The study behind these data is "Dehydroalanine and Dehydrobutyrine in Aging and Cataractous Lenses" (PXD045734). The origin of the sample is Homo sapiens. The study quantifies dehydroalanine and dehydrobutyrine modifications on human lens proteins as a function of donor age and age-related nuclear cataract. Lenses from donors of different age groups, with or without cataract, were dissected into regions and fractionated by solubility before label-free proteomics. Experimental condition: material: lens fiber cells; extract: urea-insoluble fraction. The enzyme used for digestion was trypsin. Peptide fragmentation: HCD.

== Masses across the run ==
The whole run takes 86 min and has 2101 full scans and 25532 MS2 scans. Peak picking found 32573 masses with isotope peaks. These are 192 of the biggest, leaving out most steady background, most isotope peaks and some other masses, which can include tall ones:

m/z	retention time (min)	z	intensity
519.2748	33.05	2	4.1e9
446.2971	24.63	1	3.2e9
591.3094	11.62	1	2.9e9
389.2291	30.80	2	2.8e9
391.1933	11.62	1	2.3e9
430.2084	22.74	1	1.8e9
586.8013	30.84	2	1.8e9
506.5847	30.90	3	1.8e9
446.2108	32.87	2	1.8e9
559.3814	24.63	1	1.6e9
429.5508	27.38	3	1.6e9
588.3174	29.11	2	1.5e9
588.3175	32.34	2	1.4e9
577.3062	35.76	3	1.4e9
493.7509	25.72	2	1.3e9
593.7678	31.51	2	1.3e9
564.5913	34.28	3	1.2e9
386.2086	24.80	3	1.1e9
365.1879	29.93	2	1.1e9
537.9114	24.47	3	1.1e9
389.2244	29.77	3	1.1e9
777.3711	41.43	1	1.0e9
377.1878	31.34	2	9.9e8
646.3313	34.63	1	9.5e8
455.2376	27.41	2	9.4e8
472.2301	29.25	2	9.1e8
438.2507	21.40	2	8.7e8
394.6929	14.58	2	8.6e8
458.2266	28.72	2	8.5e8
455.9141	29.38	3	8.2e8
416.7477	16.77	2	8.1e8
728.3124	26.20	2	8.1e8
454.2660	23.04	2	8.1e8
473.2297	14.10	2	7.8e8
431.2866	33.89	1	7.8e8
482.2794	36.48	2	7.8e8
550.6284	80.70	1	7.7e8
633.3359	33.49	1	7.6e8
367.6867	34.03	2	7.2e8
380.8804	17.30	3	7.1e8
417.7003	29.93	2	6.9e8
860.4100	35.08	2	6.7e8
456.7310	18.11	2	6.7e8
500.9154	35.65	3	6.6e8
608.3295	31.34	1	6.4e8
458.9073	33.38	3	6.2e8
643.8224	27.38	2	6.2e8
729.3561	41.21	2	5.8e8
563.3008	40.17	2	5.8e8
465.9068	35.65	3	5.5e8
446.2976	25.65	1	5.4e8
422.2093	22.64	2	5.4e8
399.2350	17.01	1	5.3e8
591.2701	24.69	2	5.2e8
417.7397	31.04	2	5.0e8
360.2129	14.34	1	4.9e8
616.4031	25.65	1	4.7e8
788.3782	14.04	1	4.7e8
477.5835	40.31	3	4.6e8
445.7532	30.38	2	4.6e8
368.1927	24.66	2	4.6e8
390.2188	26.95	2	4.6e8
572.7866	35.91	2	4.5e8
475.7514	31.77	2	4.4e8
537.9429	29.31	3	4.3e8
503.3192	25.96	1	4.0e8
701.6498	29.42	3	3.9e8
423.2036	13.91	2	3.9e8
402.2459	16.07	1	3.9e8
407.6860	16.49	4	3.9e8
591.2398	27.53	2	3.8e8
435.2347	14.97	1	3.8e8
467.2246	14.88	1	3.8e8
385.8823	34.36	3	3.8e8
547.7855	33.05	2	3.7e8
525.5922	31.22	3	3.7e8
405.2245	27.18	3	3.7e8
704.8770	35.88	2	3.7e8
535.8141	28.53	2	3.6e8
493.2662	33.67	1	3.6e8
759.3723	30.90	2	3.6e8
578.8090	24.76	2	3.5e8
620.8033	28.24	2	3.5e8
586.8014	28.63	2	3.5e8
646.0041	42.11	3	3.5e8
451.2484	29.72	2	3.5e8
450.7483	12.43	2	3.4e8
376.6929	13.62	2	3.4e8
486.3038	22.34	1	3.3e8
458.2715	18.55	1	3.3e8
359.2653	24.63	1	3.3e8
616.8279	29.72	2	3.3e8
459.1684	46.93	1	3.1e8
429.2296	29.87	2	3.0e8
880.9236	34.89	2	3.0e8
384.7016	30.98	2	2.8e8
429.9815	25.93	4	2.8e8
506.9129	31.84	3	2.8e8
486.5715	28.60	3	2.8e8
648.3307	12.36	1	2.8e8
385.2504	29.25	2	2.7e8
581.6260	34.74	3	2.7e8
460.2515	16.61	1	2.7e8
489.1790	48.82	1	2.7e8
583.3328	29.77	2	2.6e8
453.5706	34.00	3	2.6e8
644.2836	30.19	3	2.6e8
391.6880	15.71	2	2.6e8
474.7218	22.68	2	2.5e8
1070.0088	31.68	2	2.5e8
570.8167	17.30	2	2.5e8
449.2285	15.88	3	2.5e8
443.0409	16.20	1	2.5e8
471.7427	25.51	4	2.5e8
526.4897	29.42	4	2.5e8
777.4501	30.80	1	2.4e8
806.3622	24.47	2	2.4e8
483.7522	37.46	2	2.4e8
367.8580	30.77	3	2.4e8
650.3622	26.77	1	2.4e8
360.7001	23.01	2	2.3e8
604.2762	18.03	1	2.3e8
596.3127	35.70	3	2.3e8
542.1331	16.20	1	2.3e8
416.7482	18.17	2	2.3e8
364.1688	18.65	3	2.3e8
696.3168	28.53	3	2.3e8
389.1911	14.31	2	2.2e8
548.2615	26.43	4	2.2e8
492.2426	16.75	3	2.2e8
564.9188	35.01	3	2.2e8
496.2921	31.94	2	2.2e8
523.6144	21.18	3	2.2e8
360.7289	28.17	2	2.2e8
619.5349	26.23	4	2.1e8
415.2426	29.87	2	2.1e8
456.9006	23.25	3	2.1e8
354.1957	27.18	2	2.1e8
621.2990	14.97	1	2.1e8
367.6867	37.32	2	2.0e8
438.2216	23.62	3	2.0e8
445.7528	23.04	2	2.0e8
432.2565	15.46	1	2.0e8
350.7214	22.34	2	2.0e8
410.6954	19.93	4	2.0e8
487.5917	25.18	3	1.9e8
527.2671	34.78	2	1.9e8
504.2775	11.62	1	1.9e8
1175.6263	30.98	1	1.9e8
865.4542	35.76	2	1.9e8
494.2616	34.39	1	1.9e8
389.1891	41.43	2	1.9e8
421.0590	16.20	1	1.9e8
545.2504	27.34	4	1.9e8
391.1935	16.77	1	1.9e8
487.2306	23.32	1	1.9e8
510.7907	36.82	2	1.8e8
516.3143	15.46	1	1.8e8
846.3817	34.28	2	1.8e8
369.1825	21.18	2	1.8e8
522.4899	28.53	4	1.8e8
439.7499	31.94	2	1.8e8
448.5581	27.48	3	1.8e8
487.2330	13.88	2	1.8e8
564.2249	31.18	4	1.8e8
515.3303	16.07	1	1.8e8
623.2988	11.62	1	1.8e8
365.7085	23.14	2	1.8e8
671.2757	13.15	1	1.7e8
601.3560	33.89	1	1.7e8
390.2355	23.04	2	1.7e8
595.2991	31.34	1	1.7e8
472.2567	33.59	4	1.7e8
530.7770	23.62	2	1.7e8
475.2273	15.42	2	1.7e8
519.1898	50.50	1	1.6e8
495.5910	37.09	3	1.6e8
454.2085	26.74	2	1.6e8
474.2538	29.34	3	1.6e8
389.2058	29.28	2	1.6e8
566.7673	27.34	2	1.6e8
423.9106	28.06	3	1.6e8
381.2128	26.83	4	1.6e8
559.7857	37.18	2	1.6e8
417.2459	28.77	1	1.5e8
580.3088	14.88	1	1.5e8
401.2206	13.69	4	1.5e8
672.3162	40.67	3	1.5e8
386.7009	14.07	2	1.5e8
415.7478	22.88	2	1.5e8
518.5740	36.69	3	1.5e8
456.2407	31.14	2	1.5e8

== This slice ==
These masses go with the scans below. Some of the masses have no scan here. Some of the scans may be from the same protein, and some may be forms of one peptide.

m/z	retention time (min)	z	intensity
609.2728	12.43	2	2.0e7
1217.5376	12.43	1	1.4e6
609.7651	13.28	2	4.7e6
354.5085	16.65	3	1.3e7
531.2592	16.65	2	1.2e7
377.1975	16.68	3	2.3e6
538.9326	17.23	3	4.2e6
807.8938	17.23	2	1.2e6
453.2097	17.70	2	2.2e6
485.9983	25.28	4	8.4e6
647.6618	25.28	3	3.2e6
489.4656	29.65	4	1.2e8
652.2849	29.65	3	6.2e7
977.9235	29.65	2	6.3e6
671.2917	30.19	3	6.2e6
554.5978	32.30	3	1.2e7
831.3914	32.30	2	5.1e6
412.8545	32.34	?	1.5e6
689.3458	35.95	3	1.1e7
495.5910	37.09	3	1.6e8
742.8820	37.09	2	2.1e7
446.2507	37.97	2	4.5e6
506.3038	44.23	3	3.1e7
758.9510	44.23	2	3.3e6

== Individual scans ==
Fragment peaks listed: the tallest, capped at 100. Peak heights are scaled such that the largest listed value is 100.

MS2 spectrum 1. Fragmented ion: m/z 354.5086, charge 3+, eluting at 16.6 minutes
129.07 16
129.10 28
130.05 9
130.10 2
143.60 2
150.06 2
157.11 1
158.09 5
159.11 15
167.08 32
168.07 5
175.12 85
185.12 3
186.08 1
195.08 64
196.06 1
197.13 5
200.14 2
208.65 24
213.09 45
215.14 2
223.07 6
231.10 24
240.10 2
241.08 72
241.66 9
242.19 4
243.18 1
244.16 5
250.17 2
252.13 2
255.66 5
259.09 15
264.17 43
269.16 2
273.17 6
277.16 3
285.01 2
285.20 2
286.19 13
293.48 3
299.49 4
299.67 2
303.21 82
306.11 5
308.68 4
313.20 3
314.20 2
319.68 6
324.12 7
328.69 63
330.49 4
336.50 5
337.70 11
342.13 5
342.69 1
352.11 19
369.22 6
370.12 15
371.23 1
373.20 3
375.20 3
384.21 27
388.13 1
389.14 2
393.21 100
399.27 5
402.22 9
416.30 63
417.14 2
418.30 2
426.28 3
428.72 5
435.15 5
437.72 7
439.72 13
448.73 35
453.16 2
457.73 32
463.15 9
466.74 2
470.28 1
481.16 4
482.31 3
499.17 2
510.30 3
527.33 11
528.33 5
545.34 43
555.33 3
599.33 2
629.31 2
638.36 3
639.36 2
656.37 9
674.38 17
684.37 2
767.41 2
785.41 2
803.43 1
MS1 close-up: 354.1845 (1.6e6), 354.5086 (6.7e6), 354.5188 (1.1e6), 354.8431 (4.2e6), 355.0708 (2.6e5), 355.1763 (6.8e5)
Marked peaks:
393.21	y6-H2O^2+
175.12	y1
303.21	y2
241.08	b2-H2O
328.69	y5-H2O^2+
416.30	y3
545.34	y4
264.17	y4-H2O^2+
457.73	y7-H2O^2+
231.10	a2
208.65	y3^2+
674.38	y5
370.12	b3-H2O
259.09	b2
286.19	y2-NH3
337.70	y5^2+
527.33	y4-H2O
656.37	y5-H2O
402.22	y6^2+
273.17	y4^2+
158.09	y1-NH3
399.27	y3-NH3
242.19	int(LK)
785.41	y6-H2O
143.60	y2-NH3^2+
466.74	y7^2+
499.17	b4-H2O
285.20	y2-H2O
200.14	y3-NH3^2+
157.11	y1-H2O
388.13	b3
371.23	int(ELK)
803.43	y6
Peptide candidates:
#1 EEEEELKR: 0.99
Source protein: Bargin (BARGIN, Q6ZT62) (or a close relative)

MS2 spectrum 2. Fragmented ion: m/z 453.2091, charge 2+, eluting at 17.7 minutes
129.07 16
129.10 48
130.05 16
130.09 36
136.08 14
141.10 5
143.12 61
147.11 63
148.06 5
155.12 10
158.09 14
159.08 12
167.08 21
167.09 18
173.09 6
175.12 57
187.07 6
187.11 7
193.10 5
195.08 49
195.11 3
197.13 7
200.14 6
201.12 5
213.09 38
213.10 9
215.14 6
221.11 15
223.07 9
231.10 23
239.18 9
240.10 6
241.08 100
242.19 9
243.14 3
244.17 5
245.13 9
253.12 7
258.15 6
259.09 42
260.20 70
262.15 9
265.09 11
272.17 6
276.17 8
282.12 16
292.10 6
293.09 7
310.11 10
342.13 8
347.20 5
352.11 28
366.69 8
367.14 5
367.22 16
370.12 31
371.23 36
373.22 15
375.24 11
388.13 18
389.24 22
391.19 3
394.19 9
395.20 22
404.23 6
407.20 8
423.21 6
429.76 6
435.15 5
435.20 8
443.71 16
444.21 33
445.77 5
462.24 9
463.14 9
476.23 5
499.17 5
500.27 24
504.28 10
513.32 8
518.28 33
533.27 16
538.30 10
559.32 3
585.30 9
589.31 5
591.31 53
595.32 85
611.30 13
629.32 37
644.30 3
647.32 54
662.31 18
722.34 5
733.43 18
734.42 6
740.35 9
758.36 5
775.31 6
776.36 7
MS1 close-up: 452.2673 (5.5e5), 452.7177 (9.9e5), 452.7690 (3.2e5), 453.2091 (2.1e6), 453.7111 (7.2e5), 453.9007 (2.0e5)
Relative to scan 1, this peptide measures about 156.10 Da lighter. Recurring here: scan 1's b2 and b3. Shifted by that mass: scan 1's y2 to 147.11 (y1 here), y3 to 260.20 (y2 here), y4 to 389.24 (y3 here), y5 to 518.28 (y4 here), y6 to 647.32 (y5 here).
Marked peaks:
241.08	b2-H2O
260.20	y2
147.11	y1
647.32	y5
129.10	y1-H2O
259.09	b2
629.32	y5-H2O
130.09	y1-NH3
371.23	y3-H2O
444.21	precursor-H2O^2+
518.28	y4
370.12	b3-H2O
500.27	y4-H2O
231.10	a2
389.24	y3
388.13	b3
242.19	y2-H2O
776.36	y6
758.36	y6-H2O
499.17	b4-H2O
Peptide candidates:
#1 EEEEELK: 0.99
Source protein: Bargin (BARGIN, Q6ZT62) (or a close relative)

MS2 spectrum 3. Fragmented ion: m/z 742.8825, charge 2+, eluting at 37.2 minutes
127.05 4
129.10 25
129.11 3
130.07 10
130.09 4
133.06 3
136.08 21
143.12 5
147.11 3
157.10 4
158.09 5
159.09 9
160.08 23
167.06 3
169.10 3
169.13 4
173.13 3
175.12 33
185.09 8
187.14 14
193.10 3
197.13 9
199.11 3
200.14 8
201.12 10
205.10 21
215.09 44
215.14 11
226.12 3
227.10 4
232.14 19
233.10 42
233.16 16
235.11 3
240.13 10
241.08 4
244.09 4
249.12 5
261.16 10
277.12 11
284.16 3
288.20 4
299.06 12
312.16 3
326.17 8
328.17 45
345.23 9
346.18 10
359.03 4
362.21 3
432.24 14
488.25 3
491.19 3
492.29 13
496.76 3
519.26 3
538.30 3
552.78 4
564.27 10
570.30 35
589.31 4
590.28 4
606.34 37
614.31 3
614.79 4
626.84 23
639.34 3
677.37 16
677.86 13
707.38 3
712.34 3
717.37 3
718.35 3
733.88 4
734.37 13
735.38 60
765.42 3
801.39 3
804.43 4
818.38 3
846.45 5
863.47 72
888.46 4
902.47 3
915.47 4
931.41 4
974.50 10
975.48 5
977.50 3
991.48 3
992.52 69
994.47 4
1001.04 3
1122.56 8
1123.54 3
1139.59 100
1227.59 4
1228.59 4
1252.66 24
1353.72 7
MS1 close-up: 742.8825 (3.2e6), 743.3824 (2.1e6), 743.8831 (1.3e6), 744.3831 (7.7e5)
Marked peaks:
1139.59	y9
863.47	y7
992.52	y8
735.38	y6
328.17	b3-H2O
215.09	b2-H2O
233.10	b2
606.34	y5
570.30	y9^2+
175.12	y1
626.84	y10^2+
205.10	a2
232.14	y2
233.16	int(IF-CO)
187.14	int(TI-CO)
432.24	y7^2+
734.37	precursor-NH3^2+
492.29	y4
215.14	int(TI)
277.12	int(FE)
261.16	int(IF)
346.18	b3
197.13	int(TI-H2O)
345.23	y3
1122.56	y9-NH3
1353.72	y11
158.09	y1-NH3
846.45	y7-NH3
975.48	y8-NH3
249.12	int(FE-CO)
244.09	int(EN)
589.31	y5-NH3
733.88	precursor-H2O^2+
718.35	y6-NH3
496.76	y8^2+
717.37	y6-H2O
362.21	int(TIF)
519.26	int(KENF)
Peptide candidates:
#1 MTIFEKENFIGR: 0.99
Source protein: Beta-crystallin A3 (CRYBA1, P05813)

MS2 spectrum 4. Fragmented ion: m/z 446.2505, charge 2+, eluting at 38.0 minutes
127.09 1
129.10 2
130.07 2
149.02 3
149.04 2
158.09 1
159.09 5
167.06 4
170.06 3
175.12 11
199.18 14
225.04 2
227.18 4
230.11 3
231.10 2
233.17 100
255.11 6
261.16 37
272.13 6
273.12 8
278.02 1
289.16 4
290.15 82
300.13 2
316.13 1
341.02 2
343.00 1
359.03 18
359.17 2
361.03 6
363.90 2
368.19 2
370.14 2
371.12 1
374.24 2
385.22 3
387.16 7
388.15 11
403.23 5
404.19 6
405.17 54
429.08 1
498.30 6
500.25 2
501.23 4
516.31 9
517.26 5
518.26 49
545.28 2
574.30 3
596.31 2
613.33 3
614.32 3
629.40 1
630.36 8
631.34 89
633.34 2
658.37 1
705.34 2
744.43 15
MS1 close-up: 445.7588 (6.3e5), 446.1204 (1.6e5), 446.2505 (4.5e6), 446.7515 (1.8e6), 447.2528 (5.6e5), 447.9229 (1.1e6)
Marked peaks:
631.34	b5
405.17	b3
518.26	b4
261.16	y2
744.43	y6
199.18	int(LL-CO)
388.15	b3-NH3
387.16	b3-H2O
227.18	int(LL)
501.23	b4-NH3
613.33	b5-H2O
614.32	b5-NH3
500.25	b4-H2O
129.10	y1-H2O
374.24	y3
Peptide candidates:
#1 FQELLNK: 0.55
Source protein: T-complex protein 11 homolog (TCP11, Q8WWU5), if the peptide is right

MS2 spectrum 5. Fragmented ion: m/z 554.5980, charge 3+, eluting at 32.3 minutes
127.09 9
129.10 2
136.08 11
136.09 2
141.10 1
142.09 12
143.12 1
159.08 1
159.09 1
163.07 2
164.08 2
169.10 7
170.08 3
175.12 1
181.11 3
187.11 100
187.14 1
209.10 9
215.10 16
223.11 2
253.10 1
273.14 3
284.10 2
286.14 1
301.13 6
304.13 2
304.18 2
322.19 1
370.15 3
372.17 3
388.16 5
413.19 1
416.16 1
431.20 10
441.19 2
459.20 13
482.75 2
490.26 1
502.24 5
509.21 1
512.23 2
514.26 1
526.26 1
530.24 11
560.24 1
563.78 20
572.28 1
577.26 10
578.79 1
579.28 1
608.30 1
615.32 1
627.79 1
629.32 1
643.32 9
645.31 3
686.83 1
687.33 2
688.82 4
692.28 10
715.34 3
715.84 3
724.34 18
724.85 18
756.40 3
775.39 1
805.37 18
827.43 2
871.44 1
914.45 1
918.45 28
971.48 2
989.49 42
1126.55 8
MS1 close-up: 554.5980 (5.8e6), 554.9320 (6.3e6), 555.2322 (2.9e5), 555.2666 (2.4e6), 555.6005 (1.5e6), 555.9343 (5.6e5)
Marked peaks:
187.11	a2
989.49	y9
918.45	y8
563.78	y10^2+
724.85	y13^2+ isotope
724.34	y13^2+
805.37	y7
215.10	b2
459.20	int(ASYH)
136.08	immonium Y
577.26	y5
692.28	y6
209.10	int(HA)
1126.55	y10
301.13	int(YH)
388.16	int(SYH)
688.82	y12^2+
715.84	y13-H2O^2+ isotope
370.15	int(SYH-H2O)
273.14	int(YH-CO)
715.34	y13-H2O^2+
645.31	y11^2+
372.17	int(YHA)
181.11	int(HA-CO)
163.07	y2
971.48	y9-H2O
286.14	b3
322.19	int(HAL)
514.26	int(LDRE)
159.08	int(AS)
Peptide candidates:
#1 DVASYHALLDREESG: 0.99
Source protein: Phakinin (BFSP2, Q13515)

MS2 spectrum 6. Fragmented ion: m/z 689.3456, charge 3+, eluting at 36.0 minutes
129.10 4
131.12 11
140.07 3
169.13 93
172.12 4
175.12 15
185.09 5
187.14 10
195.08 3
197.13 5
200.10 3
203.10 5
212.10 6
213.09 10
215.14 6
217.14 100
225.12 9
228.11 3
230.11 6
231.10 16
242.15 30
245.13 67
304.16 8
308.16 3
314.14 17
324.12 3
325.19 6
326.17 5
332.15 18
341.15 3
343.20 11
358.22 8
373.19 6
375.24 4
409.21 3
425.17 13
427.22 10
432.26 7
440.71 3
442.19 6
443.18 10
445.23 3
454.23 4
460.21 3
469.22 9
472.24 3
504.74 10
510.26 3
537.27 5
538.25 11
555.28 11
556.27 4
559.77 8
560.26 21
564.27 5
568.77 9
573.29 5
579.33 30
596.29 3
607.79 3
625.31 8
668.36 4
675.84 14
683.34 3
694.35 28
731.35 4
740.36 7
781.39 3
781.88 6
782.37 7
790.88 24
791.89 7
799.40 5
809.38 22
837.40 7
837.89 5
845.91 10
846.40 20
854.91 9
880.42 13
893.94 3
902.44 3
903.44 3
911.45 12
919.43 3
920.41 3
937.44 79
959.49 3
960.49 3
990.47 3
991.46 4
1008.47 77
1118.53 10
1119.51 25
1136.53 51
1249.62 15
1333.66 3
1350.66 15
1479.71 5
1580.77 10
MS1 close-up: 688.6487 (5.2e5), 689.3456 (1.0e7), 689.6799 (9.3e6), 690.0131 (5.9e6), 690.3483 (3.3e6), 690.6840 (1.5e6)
Marked peaks:
217.14	a2
937.44	y8
1008.47	y9
245.13	b2
1136.53	y10
579.33	y4
242.15	int(LQ)
694.35	y5
1119.51	y10-NH3
790.88	y14^2+
809.38	y6
560.26	y10-NH3^2+
846.40	y15-NH3^2+
332.15	int(TET)
314.14	int(TET-H2O)
231.10	int(TE)
175.12	y1
1350.66	y12
1249.62	y11
675.84	y12^2+
880.42	y7
911.45	y16^2+
343.20	int(LQT)
213.09	int(TE-H2O)
1580.77	y14
1118.53	y10-H2O
187.14	int(TI-CO)
845.91	y15-H2O^2+
504.74	y9^2+
469.22	y8^2+
854.91	y15^2+
568.77	y10^2+
304.16	y2
559.77	y10-H2O^2+
358.22	b3
625.31	y11^2+
782.37	y14-NH3^2+
432.26	y3
740.36	y13^2+
230.11	int(QT)
215.14	int(TI)
373.19	int(MLQ)
212.10	int(QT-H2O)
781.88	y14-H2O^2+
325.19	int(LQT-H2O)
203.10	int(TE-CO)
197.13	int(TI-H2O)
799.40	b7-H2O
1479.71	y13
731.35	y13-H2O^2+
991.46	y9-NH3
683.34	precursor-H2O^3+
902.44	y16-H2O^2+
200.10	int(QA)
472.24	int(LQTE)
460.21	int(QTET)
445.23	int(TETI)
990.47	y9-H2O
440.71	y7^2+
919.43	y8-H2O
920.41	y8-NH3
Peptide candidates:
#1 LMLQTETIQAGADDFKER: 0.99
Source protein: Phakinin (BFSP2, Q13515)

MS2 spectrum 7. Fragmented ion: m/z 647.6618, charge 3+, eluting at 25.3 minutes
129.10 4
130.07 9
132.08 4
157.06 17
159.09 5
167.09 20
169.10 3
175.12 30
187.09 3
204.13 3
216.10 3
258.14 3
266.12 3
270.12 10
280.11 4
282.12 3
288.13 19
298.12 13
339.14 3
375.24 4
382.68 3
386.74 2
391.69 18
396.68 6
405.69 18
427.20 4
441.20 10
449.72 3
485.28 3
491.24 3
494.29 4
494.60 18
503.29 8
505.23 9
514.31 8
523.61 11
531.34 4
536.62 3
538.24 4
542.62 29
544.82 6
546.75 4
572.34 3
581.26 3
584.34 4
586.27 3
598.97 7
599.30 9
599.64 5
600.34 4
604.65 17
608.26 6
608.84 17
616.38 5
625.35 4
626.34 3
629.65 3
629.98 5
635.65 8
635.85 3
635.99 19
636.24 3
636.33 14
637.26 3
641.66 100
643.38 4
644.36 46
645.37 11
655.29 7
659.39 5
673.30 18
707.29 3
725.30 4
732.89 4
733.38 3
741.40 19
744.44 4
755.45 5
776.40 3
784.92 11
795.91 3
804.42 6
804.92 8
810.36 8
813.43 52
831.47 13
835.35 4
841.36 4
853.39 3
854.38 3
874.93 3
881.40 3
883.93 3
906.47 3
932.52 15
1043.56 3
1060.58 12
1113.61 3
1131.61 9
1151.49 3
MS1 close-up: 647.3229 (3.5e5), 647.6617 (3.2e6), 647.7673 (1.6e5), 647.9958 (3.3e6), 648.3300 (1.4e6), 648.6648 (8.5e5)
Marked peaks:
641.66	precursor-H2O^3+
813.43	y14^2+
644.36	y11^2+
175.12	y1
542.62	y14^3+
288.13	a2
741.40	y12^2+
608.84	y10^2+
604.65	y15^3+
298.12	b2-H2O
523.61	y13^3+
784.92	y13^2+
514.31	y4-NH3
804.92	y14-NH3^2+
544.82	y9^2+
804.42	y14-H2O^2+
755.45	y6-NH3
159.09	immonium W
659.39	y5
494.29	y8^2+
732.89	y12-NH3^2+
835.35	b7-H2O
725.30	b6
282.12	int(SH(+57.02))
883.93	b15^2+
216.10	int(SQ)
707.29	b6-H2O
906.47	y15^2+
266.12	int(H(+57.02)A)
874.93	b15-H2O^2+
1151.49	b10-H2O
485.28	y8-H2O^2+
635.85	y11-NH3^2+
776.40	y13-NH3^2+
339.14	int(GSH(+57.02))
386.74	y6^2+
Peptide candidates:
#1 EWGSH(+57.02)AQTSQIQSIRR: 0.90
Source protein: Beta-crystallin A3 (CRYBA1, P05813)

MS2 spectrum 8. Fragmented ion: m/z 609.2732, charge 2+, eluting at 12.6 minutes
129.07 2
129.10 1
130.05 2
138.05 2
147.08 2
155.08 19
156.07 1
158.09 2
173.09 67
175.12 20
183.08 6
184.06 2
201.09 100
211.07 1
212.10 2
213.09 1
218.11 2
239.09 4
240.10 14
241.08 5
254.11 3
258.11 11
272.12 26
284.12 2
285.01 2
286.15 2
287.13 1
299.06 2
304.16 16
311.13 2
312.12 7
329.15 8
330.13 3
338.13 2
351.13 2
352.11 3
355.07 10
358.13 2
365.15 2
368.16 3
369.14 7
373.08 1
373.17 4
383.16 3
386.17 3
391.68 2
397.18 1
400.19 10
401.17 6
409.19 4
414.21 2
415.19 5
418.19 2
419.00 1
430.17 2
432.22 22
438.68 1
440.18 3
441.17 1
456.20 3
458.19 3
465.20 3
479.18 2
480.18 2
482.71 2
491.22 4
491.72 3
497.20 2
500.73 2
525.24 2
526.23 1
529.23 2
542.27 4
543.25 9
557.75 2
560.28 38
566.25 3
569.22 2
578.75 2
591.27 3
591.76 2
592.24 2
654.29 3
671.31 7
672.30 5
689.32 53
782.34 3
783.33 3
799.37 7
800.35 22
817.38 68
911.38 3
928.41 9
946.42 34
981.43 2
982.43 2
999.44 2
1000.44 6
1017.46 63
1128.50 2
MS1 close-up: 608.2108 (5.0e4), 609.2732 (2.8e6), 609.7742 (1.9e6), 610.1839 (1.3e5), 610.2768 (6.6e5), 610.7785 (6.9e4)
Marked peaks:
201.09	b2
817.38	y6
173.09	a2
1017.46	y8
689.32	y5
560.28	y4
946.42	y7
272.12	b3
800.35	y6-NH3
432.22	y3
175.12	y1
304.16	y2
240.10	int(EQ-H2O)
258.11	int(EQ)
400.19	y6-H2O^2+
928.41	y7-H2O
543.25	y4-NH3
329.15	int(AEQ)
671.31	y5-H2O
799.37	y6-H2O
401.17	b4
1000.44	y8-NH3
183.08	b2-H2O
415.19	y3-NH3
672.30	y5-NH3
542.27	y4-H2O
409.19	y6^2+
373.17	a4
386.17	int(QQ(+0.98)Q)
458.19	int(EAEQ)
383.16	b4-H2O
254.11	b3-H2O
465.20	y7-NH3^2+
158.09	y1-NH3
999.44	y8-H2O
311.13	int(AEQ-H2O)
414.21	y3-H2O
529.23	b5
1128.50	y9-H2O
286.15	y2-H2O
287.13	y2-NH3
Peptide candidates:
#1 AEAEQQ(+0.98)QQER: 0.99
Source protein: Phakinin (BFSP2, Q13515)

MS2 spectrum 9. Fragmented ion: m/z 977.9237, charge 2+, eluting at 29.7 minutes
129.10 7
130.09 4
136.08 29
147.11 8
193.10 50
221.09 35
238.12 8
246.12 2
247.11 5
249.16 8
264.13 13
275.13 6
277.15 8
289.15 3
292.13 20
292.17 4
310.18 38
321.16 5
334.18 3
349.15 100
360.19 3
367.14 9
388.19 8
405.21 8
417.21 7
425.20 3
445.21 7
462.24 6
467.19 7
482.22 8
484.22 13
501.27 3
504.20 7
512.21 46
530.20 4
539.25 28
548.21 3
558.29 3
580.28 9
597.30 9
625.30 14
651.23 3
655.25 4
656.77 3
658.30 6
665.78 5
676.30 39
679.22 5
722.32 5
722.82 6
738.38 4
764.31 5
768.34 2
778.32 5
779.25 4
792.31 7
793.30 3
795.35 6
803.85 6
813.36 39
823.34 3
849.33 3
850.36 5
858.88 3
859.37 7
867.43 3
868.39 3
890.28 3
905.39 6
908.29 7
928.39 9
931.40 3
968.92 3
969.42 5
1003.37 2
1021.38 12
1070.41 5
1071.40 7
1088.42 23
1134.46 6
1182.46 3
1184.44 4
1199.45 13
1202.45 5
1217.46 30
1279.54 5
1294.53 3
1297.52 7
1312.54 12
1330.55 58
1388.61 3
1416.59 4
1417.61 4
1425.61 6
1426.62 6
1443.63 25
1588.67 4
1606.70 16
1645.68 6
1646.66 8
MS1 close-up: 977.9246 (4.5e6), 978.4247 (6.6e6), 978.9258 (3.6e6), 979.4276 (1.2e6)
Marked peaks:
349.15	b3
1330.55	y11
193.10	a2
512.21	b4
676.30	y6
813.36	y7
310.18	y2
221.09	b2
1217.46	y10
136.08	immonium Y
539.25	y5
1443.63	y12
1088.42	y9
292.13	int(YQ)
1606.70	y13
625.30	b5
484.22	a4
264.13	int(YQ-CO)
1199.45	y10-H2O
1312.54	y11-H2O
928.39	y8
367.14	int(HGGD)
597.30	a5
147.11	y1
277.15	int(YI)
249.16	int(YI-CO)
405.21	int(QYI)
482.22	y4
859.37	y14-NH3^2+
1071.40	y9-NH3
129.10	y1-H2O
658.30	y6-H2O
722.82	y12^2+ isotope
1645.68	b14
275.13	int(HH)
803.85	y13^2+
795.35	y7-H2O
321.16	a3
1070.41	y9-H2O
1279.54	b10
665.78	y11^2+
722.32	y12^2+
969.42	precursor-NH3^2+
1588.67	y13-H2O
130.09	y1-NH3
738.38	b6
1417.61	b11 isotope
1416.59	b11
292.17	y2-H2O
1388.61	a11
425.20	y3
858.88	y14-H2O^2+
823.34	b14^2+
968.92	precursor-H2O^2+
656.77	y11-H2O^2+
867.43	b7
Peptide candidates:
#1 GYQYILEC(+57.02)DHHGGDYK: 0.99
Source protein: Beta-crystallin A3 (CRYBA1, P05813)

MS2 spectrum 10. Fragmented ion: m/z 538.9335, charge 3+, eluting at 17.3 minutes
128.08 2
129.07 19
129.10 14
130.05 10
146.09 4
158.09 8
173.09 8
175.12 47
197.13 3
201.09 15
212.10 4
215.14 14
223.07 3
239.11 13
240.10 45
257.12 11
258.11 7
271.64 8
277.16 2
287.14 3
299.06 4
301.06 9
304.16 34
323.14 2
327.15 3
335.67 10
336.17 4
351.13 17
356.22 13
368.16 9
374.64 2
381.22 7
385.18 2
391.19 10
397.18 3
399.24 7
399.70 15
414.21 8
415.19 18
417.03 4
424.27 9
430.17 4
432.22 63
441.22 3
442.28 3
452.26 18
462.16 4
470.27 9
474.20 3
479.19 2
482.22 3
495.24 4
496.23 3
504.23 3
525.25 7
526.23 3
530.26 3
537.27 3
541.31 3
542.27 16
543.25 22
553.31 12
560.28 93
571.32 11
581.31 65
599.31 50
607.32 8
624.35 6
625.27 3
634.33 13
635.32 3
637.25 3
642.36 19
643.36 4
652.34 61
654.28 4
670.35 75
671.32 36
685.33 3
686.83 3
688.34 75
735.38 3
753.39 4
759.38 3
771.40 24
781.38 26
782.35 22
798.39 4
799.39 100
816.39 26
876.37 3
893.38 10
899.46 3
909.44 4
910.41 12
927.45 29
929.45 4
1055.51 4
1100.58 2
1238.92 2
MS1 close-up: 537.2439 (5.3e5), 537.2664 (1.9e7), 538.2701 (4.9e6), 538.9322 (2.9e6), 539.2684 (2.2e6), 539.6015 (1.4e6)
Compared with scan 8, the neutral mass is about 397.25 Da heavier. The peaks in common include scan 8's y1, y2, y3 and y4.
Marked peaks:
799.39	b7
560.28	y4
688.34	y5
670.35	b6
581.31	b5-H2O
432.22	y3
652.34	b6-H2O
599.31	b5
175.12	y1
240.10	int(EQ-H2O)
671.32	y5-NH3
304.16	y2
927.45	b8
816.39	y6
781.38	b7-H2O
771.40	a7
543.25	y4-NH3
642.36	a6
452.26	b4-H2O
415.19	y3-NH3
542.27	y4-H2O
201.09	int(AE)
399.70	y6-H2O^2+
215.14	a2
571.32	a5
257.12	int(QQ)
335.67	y5-H2O^2+
470.27	b4
414.21	y3-H2O
271.64	y4-H2O^2+
173.09	int(AE-CO)
158.09	y1-NH3
381.22	b3-H2O
399.24	b3
258.11	int(EQ)
909.44	b8-H2O
1055.51	b9
798.39	y6-H2O
442.28	a4
899.46	a8
686.83	y11^2+
287.14	y2-NH3
385.18	int(QQQ)
Peptide candidates:
#1 EIRAEAEQQQQER: 0.99
Source protein: Phakinin (BFSP2, Q13515)

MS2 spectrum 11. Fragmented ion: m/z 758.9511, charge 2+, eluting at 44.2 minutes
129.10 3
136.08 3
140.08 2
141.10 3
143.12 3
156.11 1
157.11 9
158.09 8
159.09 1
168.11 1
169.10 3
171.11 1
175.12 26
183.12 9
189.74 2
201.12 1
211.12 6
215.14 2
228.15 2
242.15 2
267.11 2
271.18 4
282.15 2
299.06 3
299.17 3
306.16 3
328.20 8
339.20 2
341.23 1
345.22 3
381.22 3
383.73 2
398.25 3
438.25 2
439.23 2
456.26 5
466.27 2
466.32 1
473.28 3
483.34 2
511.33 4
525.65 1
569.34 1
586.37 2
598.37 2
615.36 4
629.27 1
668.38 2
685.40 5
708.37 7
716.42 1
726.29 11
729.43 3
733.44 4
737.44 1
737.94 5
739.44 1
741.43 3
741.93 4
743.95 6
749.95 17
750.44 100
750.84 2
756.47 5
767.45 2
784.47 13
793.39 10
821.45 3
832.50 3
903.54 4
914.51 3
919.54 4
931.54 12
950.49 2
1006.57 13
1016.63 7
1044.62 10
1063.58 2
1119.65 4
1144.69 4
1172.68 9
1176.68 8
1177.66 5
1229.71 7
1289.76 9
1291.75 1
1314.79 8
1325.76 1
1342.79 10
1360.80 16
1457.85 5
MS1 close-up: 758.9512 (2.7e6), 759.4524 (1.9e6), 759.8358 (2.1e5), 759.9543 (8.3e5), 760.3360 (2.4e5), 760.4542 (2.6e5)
Marked peaks:
750.44	precursor-NH3^2+
175.12	y1
749.95	precursor-H2O^2+
1360.80	y13
784.47	b8
1006.57	y9
931.54	b9
1342.79	b13
1044.62	b10
1289.76	y12
157.11	y1-H2O
1172.68	b11
328.20	y3-NH3
1176.68	y11
158.09	y1-NH3
1314.79	a13
1016.63	a10
1229.71	b12
211.12	b2-NH3
456.26	y4-NH3
756.47	a8
685.40	b7
271.18	y2-NH3
903.54	a9
615.36	b12^2+
733.44	y6
919.54	y8
511.33	b5
1144.69	a11
1119.65	y10
143.12	int(LG-CO)
381.22	b4-NH3
914.51	b9-NH3
473.28	y4
832.50	y7
299.17	int(LQG)
345.22	y3
398.25	b4
242.15	int(LQ)
483.34	a5
466.27	b9^2+
228.15	b2
586.37	y5
598.37	b6
383.73	b8-H2O^2+
767.45	b8-NH3
171.11	int(LG)
341.23	b3
201.12	int(IS)
1325.76	b13-NH3
569.34	y5-NH3
Peptide candidates:
#1 RALGISSVFLQGLR: 0.99
Source protein: Phakinin (BFSP2, Q13515)

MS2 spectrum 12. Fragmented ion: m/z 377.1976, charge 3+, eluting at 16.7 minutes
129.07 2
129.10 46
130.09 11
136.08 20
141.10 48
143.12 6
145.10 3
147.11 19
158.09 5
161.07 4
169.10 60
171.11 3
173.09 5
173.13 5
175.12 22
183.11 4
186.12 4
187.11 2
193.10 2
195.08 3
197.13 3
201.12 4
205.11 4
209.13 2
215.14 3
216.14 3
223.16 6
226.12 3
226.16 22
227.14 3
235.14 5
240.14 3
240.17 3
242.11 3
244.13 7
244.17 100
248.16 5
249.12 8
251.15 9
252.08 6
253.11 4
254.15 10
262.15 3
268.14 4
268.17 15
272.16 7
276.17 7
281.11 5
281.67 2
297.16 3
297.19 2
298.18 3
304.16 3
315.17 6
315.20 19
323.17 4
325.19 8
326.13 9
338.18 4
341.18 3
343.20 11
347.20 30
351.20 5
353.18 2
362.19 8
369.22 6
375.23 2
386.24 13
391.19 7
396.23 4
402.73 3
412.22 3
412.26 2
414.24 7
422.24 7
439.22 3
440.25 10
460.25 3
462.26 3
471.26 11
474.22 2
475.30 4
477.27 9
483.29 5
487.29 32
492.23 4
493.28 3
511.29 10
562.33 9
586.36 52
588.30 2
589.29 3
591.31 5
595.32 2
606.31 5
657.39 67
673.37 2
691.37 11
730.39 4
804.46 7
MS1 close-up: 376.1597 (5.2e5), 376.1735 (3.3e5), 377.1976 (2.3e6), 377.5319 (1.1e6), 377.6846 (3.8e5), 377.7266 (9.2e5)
Marked peaks:
347.20	y3
175.12	y1
471.26	y8^2+
691.37	y6
562.33	y5
326.13	b2
276.17	y2
804.46	y7
158.09	y1-NH3
161.07	a1
475.30	y4
402.73	y7^2+
462.26	y8-H2O^2+
439.22	b3
281.67	y5^2+
673.37	y6-H2O
Peptide candidates:
#1 (+57.02)-MHLESKATR: 0.35
Source protein: Phakinin (BFSP2, Q13515), if the peptide is right

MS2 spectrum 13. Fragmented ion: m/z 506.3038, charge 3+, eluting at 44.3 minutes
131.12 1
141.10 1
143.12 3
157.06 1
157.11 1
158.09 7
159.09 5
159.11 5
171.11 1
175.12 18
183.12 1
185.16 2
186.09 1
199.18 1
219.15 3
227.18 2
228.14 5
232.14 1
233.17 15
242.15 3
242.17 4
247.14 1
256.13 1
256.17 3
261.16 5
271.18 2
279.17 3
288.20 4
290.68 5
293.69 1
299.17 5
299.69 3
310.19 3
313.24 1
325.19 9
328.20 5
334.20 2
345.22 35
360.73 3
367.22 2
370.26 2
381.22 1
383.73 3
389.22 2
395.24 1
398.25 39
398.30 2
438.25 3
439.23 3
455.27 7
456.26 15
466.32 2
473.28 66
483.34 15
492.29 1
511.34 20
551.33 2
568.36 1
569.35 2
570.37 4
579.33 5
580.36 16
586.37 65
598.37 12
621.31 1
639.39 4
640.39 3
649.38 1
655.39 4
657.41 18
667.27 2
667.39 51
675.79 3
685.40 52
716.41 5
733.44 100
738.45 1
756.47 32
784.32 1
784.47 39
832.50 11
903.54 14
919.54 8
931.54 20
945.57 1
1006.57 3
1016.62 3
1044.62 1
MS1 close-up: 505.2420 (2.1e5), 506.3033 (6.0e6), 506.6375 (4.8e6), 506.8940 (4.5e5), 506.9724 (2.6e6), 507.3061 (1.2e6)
The same neutral mass as scan 11, in a different charge state and at about the same time. Recurring here: that scan's y1, y3, y4, y5, y6, y7, y8 and y9.
Marked peaks:
733.44	y6
473.28	y4
586.37	y5
685.40	b7
667.39	b7-H2O
398.25	b4
784.47	b8
345.22	y3
756.47	a8
931.54	b9
511.34	b5
175.12	y1
657.41	a7
580.36	b6-H2O
483.34	a5
456.26	y4-NH3
233.17	int(FL-CO)
903.54	a9
598.37	b6
832.50	y7
919.54	y8
455.27	y4-H2O
158.09	y1-NH3
290.68	b6-H2O^2+
261.16	int(FL)
299.17	int(LQG)
716.41	y6-NH3
328.20	y3-NH3
288.20	y2
1006.57	y9
256.17	b5^2+
219.15	int(VF-CO)
1016.62	a10
299.69	b6^2+
383.73	b8-H2O^2+
143.12	int(LG-CO)
242.15	int(LQ)
334.20	b7-H2O^2+
367.22	y6^2+
370.26	a4
271.18	y2-NH3
569.35	y5-NH3
389.22	int(FLQ)
293.69	y5^2+
1044.62	b10
247.14	int(VF)
171.11	int(LG)
381.22	b4-NH3
313.24	a3
157.11	y1-H2O
186.09	int(QG)
Peptide candidates:
#1 RALGISSVFLQGLR: 0.99
Source protein: Phakinin (BFSP2, Q13515)

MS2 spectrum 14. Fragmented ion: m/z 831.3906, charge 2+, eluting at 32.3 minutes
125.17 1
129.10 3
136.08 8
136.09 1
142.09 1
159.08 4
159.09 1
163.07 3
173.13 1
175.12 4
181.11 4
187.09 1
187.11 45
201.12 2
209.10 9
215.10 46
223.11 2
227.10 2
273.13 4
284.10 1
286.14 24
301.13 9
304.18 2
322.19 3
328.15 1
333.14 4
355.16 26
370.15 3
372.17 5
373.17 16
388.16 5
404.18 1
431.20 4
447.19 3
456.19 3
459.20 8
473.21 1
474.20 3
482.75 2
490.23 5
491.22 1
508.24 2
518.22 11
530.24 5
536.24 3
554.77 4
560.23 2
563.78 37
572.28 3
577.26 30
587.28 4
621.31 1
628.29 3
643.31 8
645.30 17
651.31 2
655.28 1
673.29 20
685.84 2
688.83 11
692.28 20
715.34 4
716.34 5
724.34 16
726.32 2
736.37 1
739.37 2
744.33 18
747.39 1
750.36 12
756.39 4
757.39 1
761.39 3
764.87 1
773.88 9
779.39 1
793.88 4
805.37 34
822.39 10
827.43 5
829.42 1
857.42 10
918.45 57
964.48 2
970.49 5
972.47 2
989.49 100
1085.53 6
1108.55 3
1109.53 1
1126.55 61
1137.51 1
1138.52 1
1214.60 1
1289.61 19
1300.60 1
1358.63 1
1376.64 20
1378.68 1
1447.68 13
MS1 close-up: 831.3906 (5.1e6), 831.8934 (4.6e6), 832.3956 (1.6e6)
The same neutral mass as scan 5, in a different charge state and at about the same time. Shared peaks include that scan's y6, y7, y8, y9, y10, y10^2+, y12^2+ and y13^2+.
Marked peaks:
989.49	y9
1126.55	y10
918.45	y8
215.10	b2
187.11	a2
563.78	y10^2+
805.37	y7
577.26	y5
355.16	b4-H2O
286.14	b3
692.28	y6
673.29	b6
1376.64	y12
1289.61	y11
744.33	b7
645.30	a6
724.34	y13^2+
373.17	b4
1447.68	y13
750.36	b13^2+
688.83	y12^2+
518.22	b5-H2O
857.42	b8
822.39	precursor-H2O^2+
209.10	int(HA)
301.13	int(YH)
773.88	y14^2+
459.20	int(ASYH)
136.08	immonium Y
1085.53	b10
388.16	int(SYH)
372.17	int(YHA)
970.49	b9
716.34	a7
793.88	b14^2+
273.13	int(YH-CO)
554.77	y10-H2O^2+
181.11	int(HA-CO)
159.08	int(AS)
715.34	y13-H2O^2+
163.07	y2
536.24	b5
370.15	int(SYH-H2O)
322.19	int(HAL)
1108.55	y10-H2O
685.84	b12^2+
726.32	b7-H2O
560.23	y5-NH3
972.47	y9-NH3
508.24	a5
764.87	y14-H2O^2+
829.42	a8
1358.63	y12-H2O
1109.53	y10-NH3
655.28	b6-H2O
Peptide candidates:
#1 DVASYHALLDREESG: 0.99
Source protein: Phakinin (BFSP2, Q13515)

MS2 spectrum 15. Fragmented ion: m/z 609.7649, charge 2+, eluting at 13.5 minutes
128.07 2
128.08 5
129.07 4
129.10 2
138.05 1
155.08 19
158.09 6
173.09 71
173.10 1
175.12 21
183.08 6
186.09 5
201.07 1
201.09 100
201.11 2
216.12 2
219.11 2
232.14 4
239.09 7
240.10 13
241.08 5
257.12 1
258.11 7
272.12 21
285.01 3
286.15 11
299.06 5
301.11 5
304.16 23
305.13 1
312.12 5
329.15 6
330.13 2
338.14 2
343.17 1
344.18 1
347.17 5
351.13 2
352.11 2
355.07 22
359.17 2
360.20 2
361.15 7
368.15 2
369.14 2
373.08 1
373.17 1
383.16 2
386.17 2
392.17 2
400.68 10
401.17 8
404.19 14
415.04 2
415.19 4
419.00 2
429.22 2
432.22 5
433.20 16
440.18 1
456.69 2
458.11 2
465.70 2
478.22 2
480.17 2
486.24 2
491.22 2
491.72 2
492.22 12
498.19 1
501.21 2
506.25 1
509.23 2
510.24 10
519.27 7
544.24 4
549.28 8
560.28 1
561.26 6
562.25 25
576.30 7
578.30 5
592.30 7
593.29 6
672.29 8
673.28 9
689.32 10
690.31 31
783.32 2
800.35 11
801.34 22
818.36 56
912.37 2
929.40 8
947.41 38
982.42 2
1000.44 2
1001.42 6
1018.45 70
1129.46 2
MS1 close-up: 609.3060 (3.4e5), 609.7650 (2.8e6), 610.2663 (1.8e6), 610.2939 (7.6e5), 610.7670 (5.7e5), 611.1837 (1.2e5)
Against scan 8, the neutral mass is about 0.98 Da heavier. The peaks in common include that scan's b2, b3, b4, y1 and y2. Moved by the same mass: scan 8's y3 to 433.20, y5 to 690.31, y6 to 818.36, y7 to 947.41, y8 to 1018.45.
Marked peaks:
201.09	b2
173.09	a2
1018.45	y8
818.36	y6
947.41	y7
690.31	y5
562.25	y4
304.16	y2
801.34	y6-NH3
175.12	y1
272.12	b3
433.20	y3
240.10	int(EQ-H2O)
800.35	y6-H2O
286.15	y2-H2O
400.68	y6-H2O^2+
673.28	y5-NH3
672.29	y5-H2O
401.17	b4
929.40	y7-H2O
258.11	int(EQ)
183.08	b2-H2O
158.09	y1-NH3
1001.42	y8-NH3
329.15	int(AEQ)
312.12	int(EAE-H2O)
544.24	y4-H2O
415.19	y3-H2O
330.13	int(EAE)
368.15	int(EQQ-H2O)
383.16	b4-H2O
501.21	y8-NH3^2+
386.17	int(EQQ)
1000.44	y8-H2O
465.70	y7-NH3^2+
257.12	int(QQ)
373.17	a4
Peptide candidates:
#1 AEAEQQQ(+0.98)Q(+0.98)ER: 0.70
#2 AEAEQQ(+0.98)QQ(+0.98)ER: 0.25
Too few site-determining ions to place the modification firmly.
Source protein: Phakinin (BFSP2, Q13515)

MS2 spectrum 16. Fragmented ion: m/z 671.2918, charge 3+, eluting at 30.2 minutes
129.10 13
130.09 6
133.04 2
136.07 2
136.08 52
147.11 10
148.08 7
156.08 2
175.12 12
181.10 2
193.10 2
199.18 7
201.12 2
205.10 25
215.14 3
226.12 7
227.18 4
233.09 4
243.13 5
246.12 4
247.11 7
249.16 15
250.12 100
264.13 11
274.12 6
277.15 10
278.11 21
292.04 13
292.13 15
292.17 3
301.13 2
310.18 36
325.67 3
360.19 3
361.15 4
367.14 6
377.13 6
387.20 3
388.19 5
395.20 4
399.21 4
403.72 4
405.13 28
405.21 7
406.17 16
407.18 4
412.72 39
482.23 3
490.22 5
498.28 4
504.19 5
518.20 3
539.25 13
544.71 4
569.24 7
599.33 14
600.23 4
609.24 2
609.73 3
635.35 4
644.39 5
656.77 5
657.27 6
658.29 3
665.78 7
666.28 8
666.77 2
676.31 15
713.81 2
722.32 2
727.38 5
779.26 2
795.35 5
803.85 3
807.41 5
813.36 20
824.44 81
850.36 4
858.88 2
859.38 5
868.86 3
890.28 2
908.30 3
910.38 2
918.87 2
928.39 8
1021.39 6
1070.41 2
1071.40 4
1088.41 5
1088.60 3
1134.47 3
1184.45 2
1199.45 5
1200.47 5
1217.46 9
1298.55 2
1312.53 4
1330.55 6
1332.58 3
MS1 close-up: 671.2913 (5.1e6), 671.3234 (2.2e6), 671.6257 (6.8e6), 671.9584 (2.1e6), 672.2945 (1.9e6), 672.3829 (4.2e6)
Against scan 9, the neutral mass is about 57.02 Da heavier. The peaks in common include scan 9's y7, y8, y9, y10, y11, y11^2+, y12^2+ and y13^2+. Shifted by that mass: that scan's b2 to 278.11, b3 to 406.17, b4 to 569.24.
Marked peaks:
250.12	a2
136.08	immonium Y
310.18	y2
278.11	b2
813.36	y7
406.17	b3
292.13	int(YQ)
249.16	int(YI-CO)
676.31	y6
539.25	y5
129.10	y1-H2O
264.13	int(YQ-CO)
147.11	y1
277.15	int(YI)
1217.46	y10
928.39	y8
666.28	y11^2+ isotope
665.78	y11^2+
199.18	int(IL-CO)
405.21	int(QYI)
569.24	b4
1330.55	y11
367.14	int(HGGD)
130.09	y1-NH3
657.27	y11-NH3^2+
656.77	y11-H2O^2+
243.13	int(LE)
1199.45	y10-H2O
1088.41	y9
859.38	y14-NH3^2+
795.35	y7-H2O
407.18	y7^2+
1071.40	y9-NH3
1312.53	y11-H2O
227.18	int(IL)
544.71	y9^2+
600.23	y10-H2O^2+
803.85	y13^2+
215.14	int(LE-CO)
482.23	y4
292.17	y2-H2O
858.88	y14-H2O^2+
722.32	y12^2+
713.81	y12-NH3^2+
133.04	immonium C(cam)
609.24	y10^2+
1070.41	y9-H2O
910.38	y8-H2O
Peptide candidates:
#1 (+57.02)-GYQYILEC(+57.02)DHHGGDYK: 0.70
Source protein: Beta-crystallin A3 (CRYBA1, P05813), if the peptide is right

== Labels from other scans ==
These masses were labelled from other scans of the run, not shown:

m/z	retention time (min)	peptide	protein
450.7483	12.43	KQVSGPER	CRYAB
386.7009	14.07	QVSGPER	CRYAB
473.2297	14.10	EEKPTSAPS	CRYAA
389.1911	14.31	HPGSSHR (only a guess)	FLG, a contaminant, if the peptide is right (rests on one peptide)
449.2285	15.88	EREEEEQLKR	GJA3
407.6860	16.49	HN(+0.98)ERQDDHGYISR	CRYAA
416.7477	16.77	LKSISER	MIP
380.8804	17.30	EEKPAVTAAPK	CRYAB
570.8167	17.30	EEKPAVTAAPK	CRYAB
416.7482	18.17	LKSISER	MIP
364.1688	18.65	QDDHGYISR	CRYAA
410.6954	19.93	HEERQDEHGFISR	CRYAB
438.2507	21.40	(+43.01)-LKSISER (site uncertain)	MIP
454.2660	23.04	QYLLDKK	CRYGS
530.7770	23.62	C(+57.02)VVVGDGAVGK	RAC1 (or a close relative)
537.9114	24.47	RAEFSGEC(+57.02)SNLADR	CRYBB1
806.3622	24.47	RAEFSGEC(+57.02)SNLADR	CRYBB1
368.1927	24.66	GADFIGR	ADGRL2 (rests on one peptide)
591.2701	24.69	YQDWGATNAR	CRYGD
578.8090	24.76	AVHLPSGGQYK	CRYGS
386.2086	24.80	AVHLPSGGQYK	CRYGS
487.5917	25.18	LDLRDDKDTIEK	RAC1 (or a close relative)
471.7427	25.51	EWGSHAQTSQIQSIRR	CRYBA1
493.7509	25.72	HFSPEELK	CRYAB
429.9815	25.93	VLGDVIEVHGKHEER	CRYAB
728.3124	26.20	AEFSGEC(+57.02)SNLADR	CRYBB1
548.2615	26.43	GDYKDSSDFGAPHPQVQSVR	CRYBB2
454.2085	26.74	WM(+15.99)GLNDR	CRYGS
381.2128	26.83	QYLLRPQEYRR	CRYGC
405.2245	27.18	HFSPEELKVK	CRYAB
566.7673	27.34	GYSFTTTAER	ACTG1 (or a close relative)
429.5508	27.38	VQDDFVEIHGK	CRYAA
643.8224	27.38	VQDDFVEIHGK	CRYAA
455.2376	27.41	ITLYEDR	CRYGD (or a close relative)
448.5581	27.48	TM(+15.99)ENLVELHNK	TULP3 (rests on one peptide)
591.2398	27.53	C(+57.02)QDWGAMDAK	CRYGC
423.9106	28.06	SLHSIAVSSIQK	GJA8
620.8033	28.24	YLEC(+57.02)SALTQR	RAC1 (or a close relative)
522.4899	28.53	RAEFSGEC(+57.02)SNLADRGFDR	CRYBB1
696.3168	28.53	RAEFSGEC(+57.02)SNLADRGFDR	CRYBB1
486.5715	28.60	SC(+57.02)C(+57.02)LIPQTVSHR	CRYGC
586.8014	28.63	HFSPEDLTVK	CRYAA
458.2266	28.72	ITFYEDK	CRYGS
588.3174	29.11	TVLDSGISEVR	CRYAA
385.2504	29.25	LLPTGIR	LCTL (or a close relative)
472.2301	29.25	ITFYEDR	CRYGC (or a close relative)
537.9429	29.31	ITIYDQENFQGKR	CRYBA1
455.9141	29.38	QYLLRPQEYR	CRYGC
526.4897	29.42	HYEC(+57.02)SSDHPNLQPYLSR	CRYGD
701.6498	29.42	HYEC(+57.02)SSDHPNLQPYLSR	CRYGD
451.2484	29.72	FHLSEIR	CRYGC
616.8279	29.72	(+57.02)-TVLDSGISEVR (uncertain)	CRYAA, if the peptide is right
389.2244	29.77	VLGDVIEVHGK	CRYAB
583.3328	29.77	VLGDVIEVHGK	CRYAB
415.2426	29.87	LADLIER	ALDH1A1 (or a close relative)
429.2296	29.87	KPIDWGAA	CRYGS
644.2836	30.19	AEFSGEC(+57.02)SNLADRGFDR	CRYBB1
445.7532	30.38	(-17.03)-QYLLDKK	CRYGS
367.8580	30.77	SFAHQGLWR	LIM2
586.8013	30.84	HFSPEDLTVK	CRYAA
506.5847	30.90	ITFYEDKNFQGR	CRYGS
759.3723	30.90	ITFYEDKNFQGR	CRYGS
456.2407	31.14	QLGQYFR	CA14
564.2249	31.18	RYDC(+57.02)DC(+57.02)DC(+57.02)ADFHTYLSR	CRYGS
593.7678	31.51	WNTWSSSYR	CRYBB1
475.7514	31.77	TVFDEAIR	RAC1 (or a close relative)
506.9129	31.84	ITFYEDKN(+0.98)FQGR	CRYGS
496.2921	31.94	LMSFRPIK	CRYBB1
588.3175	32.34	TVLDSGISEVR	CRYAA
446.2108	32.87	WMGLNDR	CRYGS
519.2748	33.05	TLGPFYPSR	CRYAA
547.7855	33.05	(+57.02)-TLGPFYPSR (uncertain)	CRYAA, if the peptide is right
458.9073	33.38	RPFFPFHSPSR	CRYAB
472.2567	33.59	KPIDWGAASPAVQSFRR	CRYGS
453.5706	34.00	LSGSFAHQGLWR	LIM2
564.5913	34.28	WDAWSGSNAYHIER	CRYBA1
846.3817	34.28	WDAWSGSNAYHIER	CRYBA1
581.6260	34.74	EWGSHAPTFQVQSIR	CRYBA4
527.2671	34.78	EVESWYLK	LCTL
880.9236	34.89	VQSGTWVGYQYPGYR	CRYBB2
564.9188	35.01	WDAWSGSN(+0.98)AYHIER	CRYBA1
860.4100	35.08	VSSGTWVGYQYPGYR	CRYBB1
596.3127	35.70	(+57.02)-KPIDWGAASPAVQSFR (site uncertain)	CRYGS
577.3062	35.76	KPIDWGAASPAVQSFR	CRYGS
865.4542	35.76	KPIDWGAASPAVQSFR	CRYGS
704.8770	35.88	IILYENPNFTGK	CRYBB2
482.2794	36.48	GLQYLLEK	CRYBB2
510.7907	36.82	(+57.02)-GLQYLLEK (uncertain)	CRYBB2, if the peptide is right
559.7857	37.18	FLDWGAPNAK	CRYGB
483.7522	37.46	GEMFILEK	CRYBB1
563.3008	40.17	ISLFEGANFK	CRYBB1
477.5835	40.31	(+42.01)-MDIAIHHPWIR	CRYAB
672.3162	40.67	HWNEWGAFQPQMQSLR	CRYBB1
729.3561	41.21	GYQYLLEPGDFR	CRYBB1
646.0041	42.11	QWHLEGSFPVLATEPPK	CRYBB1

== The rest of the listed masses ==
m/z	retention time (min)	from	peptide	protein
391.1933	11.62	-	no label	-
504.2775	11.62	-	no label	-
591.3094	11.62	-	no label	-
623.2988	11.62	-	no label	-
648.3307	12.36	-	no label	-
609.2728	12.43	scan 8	AEAEQQ(+0.98)QQER	BFSP2
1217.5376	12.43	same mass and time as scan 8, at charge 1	AEAEQQ(+0.98)QQER	BFSP2
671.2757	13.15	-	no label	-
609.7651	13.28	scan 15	AEAEQQQ(+0.98)Q(+0.98)ER (site uncertain)	BFSP2
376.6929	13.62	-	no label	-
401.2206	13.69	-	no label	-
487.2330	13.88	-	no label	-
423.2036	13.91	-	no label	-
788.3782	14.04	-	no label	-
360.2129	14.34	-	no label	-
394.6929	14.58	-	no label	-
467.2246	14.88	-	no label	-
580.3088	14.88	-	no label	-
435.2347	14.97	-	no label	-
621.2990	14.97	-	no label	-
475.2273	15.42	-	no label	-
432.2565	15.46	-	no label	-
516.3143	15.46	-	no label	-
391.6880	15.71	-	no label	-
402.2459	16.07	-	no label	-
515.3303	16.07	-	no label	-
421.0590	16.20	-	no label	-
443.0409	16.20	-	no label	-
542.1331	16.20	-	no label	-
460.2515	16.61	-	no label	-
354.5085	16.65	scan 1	EEEEELKR	BARGIN (or a close relative)
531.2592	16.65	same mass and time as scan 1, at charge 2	EEEEELKR	BARGIN (or a close relative)
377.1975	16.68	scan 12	(+57.02)-MHLESKATR (only a guess)	BFSP2, if the peptide is right
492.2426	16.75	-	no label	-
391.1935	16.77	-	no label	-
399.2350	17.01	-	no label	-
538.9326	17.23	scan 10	EIRAEAEQQQQER	BFSP2
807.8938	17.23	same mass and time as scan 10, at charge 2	EIRAEAEQQQQER	BFSP2
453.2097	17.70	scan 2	EEEEELK	BARGIN (or a close relative)
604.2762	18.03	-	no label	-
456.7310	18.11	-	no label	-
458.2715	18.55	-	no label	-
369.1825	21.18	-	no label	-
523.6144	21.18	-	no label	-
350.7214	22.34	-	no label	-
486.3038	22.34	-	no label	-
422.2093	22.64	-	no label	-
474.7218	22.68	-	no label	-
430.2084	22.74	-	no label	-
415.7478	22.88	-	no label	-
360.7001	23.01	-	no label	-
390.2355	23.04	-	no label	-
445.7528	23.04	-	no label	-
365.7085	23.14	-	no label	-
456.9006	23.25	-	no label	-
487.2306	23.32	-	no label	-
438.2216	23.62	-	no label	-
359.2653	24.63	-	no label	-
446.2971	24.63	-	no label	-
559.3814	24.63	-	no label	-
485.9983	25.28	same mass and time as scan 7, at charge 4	EWGSH(+57.02)AQTSQIQSIRR	CRYBA1
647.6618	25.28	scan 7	EWGSH(+57.02)AQTSQIQSIRR	CRYBA1
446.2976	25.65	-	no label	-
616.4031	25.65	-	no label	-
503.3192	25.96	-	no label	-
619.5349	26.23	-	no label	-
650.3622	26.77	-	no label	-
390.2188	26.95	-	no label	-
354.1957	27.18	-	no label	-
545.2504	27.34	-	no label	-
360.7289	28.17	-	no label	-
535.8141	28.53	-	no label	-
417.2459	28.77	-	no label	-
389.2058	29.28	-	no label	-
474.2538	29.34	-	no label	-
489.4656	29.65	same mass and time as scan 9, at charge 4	GYQYILEC(+57.02)DHHGGDYK	CRYBA1
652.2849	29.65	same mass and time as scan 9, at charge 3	GYQYILEC(+57.02)DHHGGDYK	CRYBA1
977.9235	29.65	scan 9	GYQYILEC(+57.02)DHHGGDYK	CRYBA1
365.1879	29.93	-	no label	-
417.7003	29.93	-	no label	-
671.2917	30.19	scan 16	(+57.02)-GYQYILEC(+57.02)DHHGGDYK (uncertain)	CRYBA1, if the peptide is right
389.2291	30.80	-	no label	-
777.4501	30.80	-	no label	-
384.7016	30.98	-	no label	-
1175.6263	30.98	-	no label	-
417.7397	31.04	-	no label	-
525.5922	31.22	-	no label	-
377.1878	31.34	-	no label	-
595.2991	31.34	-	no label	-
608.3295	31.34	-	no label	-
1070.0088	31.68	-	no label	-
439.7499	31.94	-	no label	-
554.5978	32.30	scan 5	DVASYHALLDREESG	BFSP2
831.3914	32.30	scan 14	DVASYHALLDREESG	BFSP2
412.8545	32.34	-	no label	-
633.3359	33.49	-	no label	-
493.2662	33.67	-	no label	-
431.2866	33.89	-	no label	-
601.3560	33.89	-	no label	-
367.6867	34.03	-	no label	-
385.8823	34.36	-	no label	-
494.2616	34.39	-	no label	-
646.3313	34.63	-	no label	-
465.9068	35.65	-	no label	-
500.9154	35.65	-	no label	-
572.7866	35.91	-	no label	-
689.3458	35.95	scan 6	LMLQTETIQAGADDFKER	BFSP2
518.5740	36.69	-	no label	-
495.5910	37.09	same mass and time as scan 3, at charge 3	MTIFEKENFIGR	CRYBA1
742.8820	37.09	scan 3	MTIFEKENFIGR	CRYBA1
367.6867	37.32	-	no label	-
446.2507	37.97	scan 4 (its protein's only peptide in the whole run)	FQELLNK (uncertain)	TCP11, if the peptide is right (rests on one peptide)
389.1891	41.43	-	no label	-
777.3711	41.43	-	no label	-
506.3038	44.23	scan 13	RALGISSVFLQGLR	BFSP2
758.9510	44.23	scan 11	RALGISSVFLQGLR	BFSP2
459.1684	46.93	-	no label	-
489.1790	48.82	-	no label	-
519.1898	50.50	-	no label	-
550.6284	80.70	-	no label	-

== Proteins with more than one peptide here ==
- Scans 1 and 2: 2 peptides of Bargin (BARGIN, Q6ZT62). These scans cover residues 201-208 of its 677 residues. Each could also come from a close relative.
- Scans 3, 7 and 9: 3 peptides of Beta-crystallin A3 (CRYBA1, P05813). These scans cover residues 126-137, 178-193 and 197-212 of its 215 residues. Scan 16 may belong here too.
- Scans 5, 6, 8, 10, 11, 13, 14 and 15: 5 peptides of Phakinin (BFSP2, Q13515). These scans cover residues 76-89, 174-191, 376-388 and 401-415 of its 415 residues. Scan 12 may belong here too.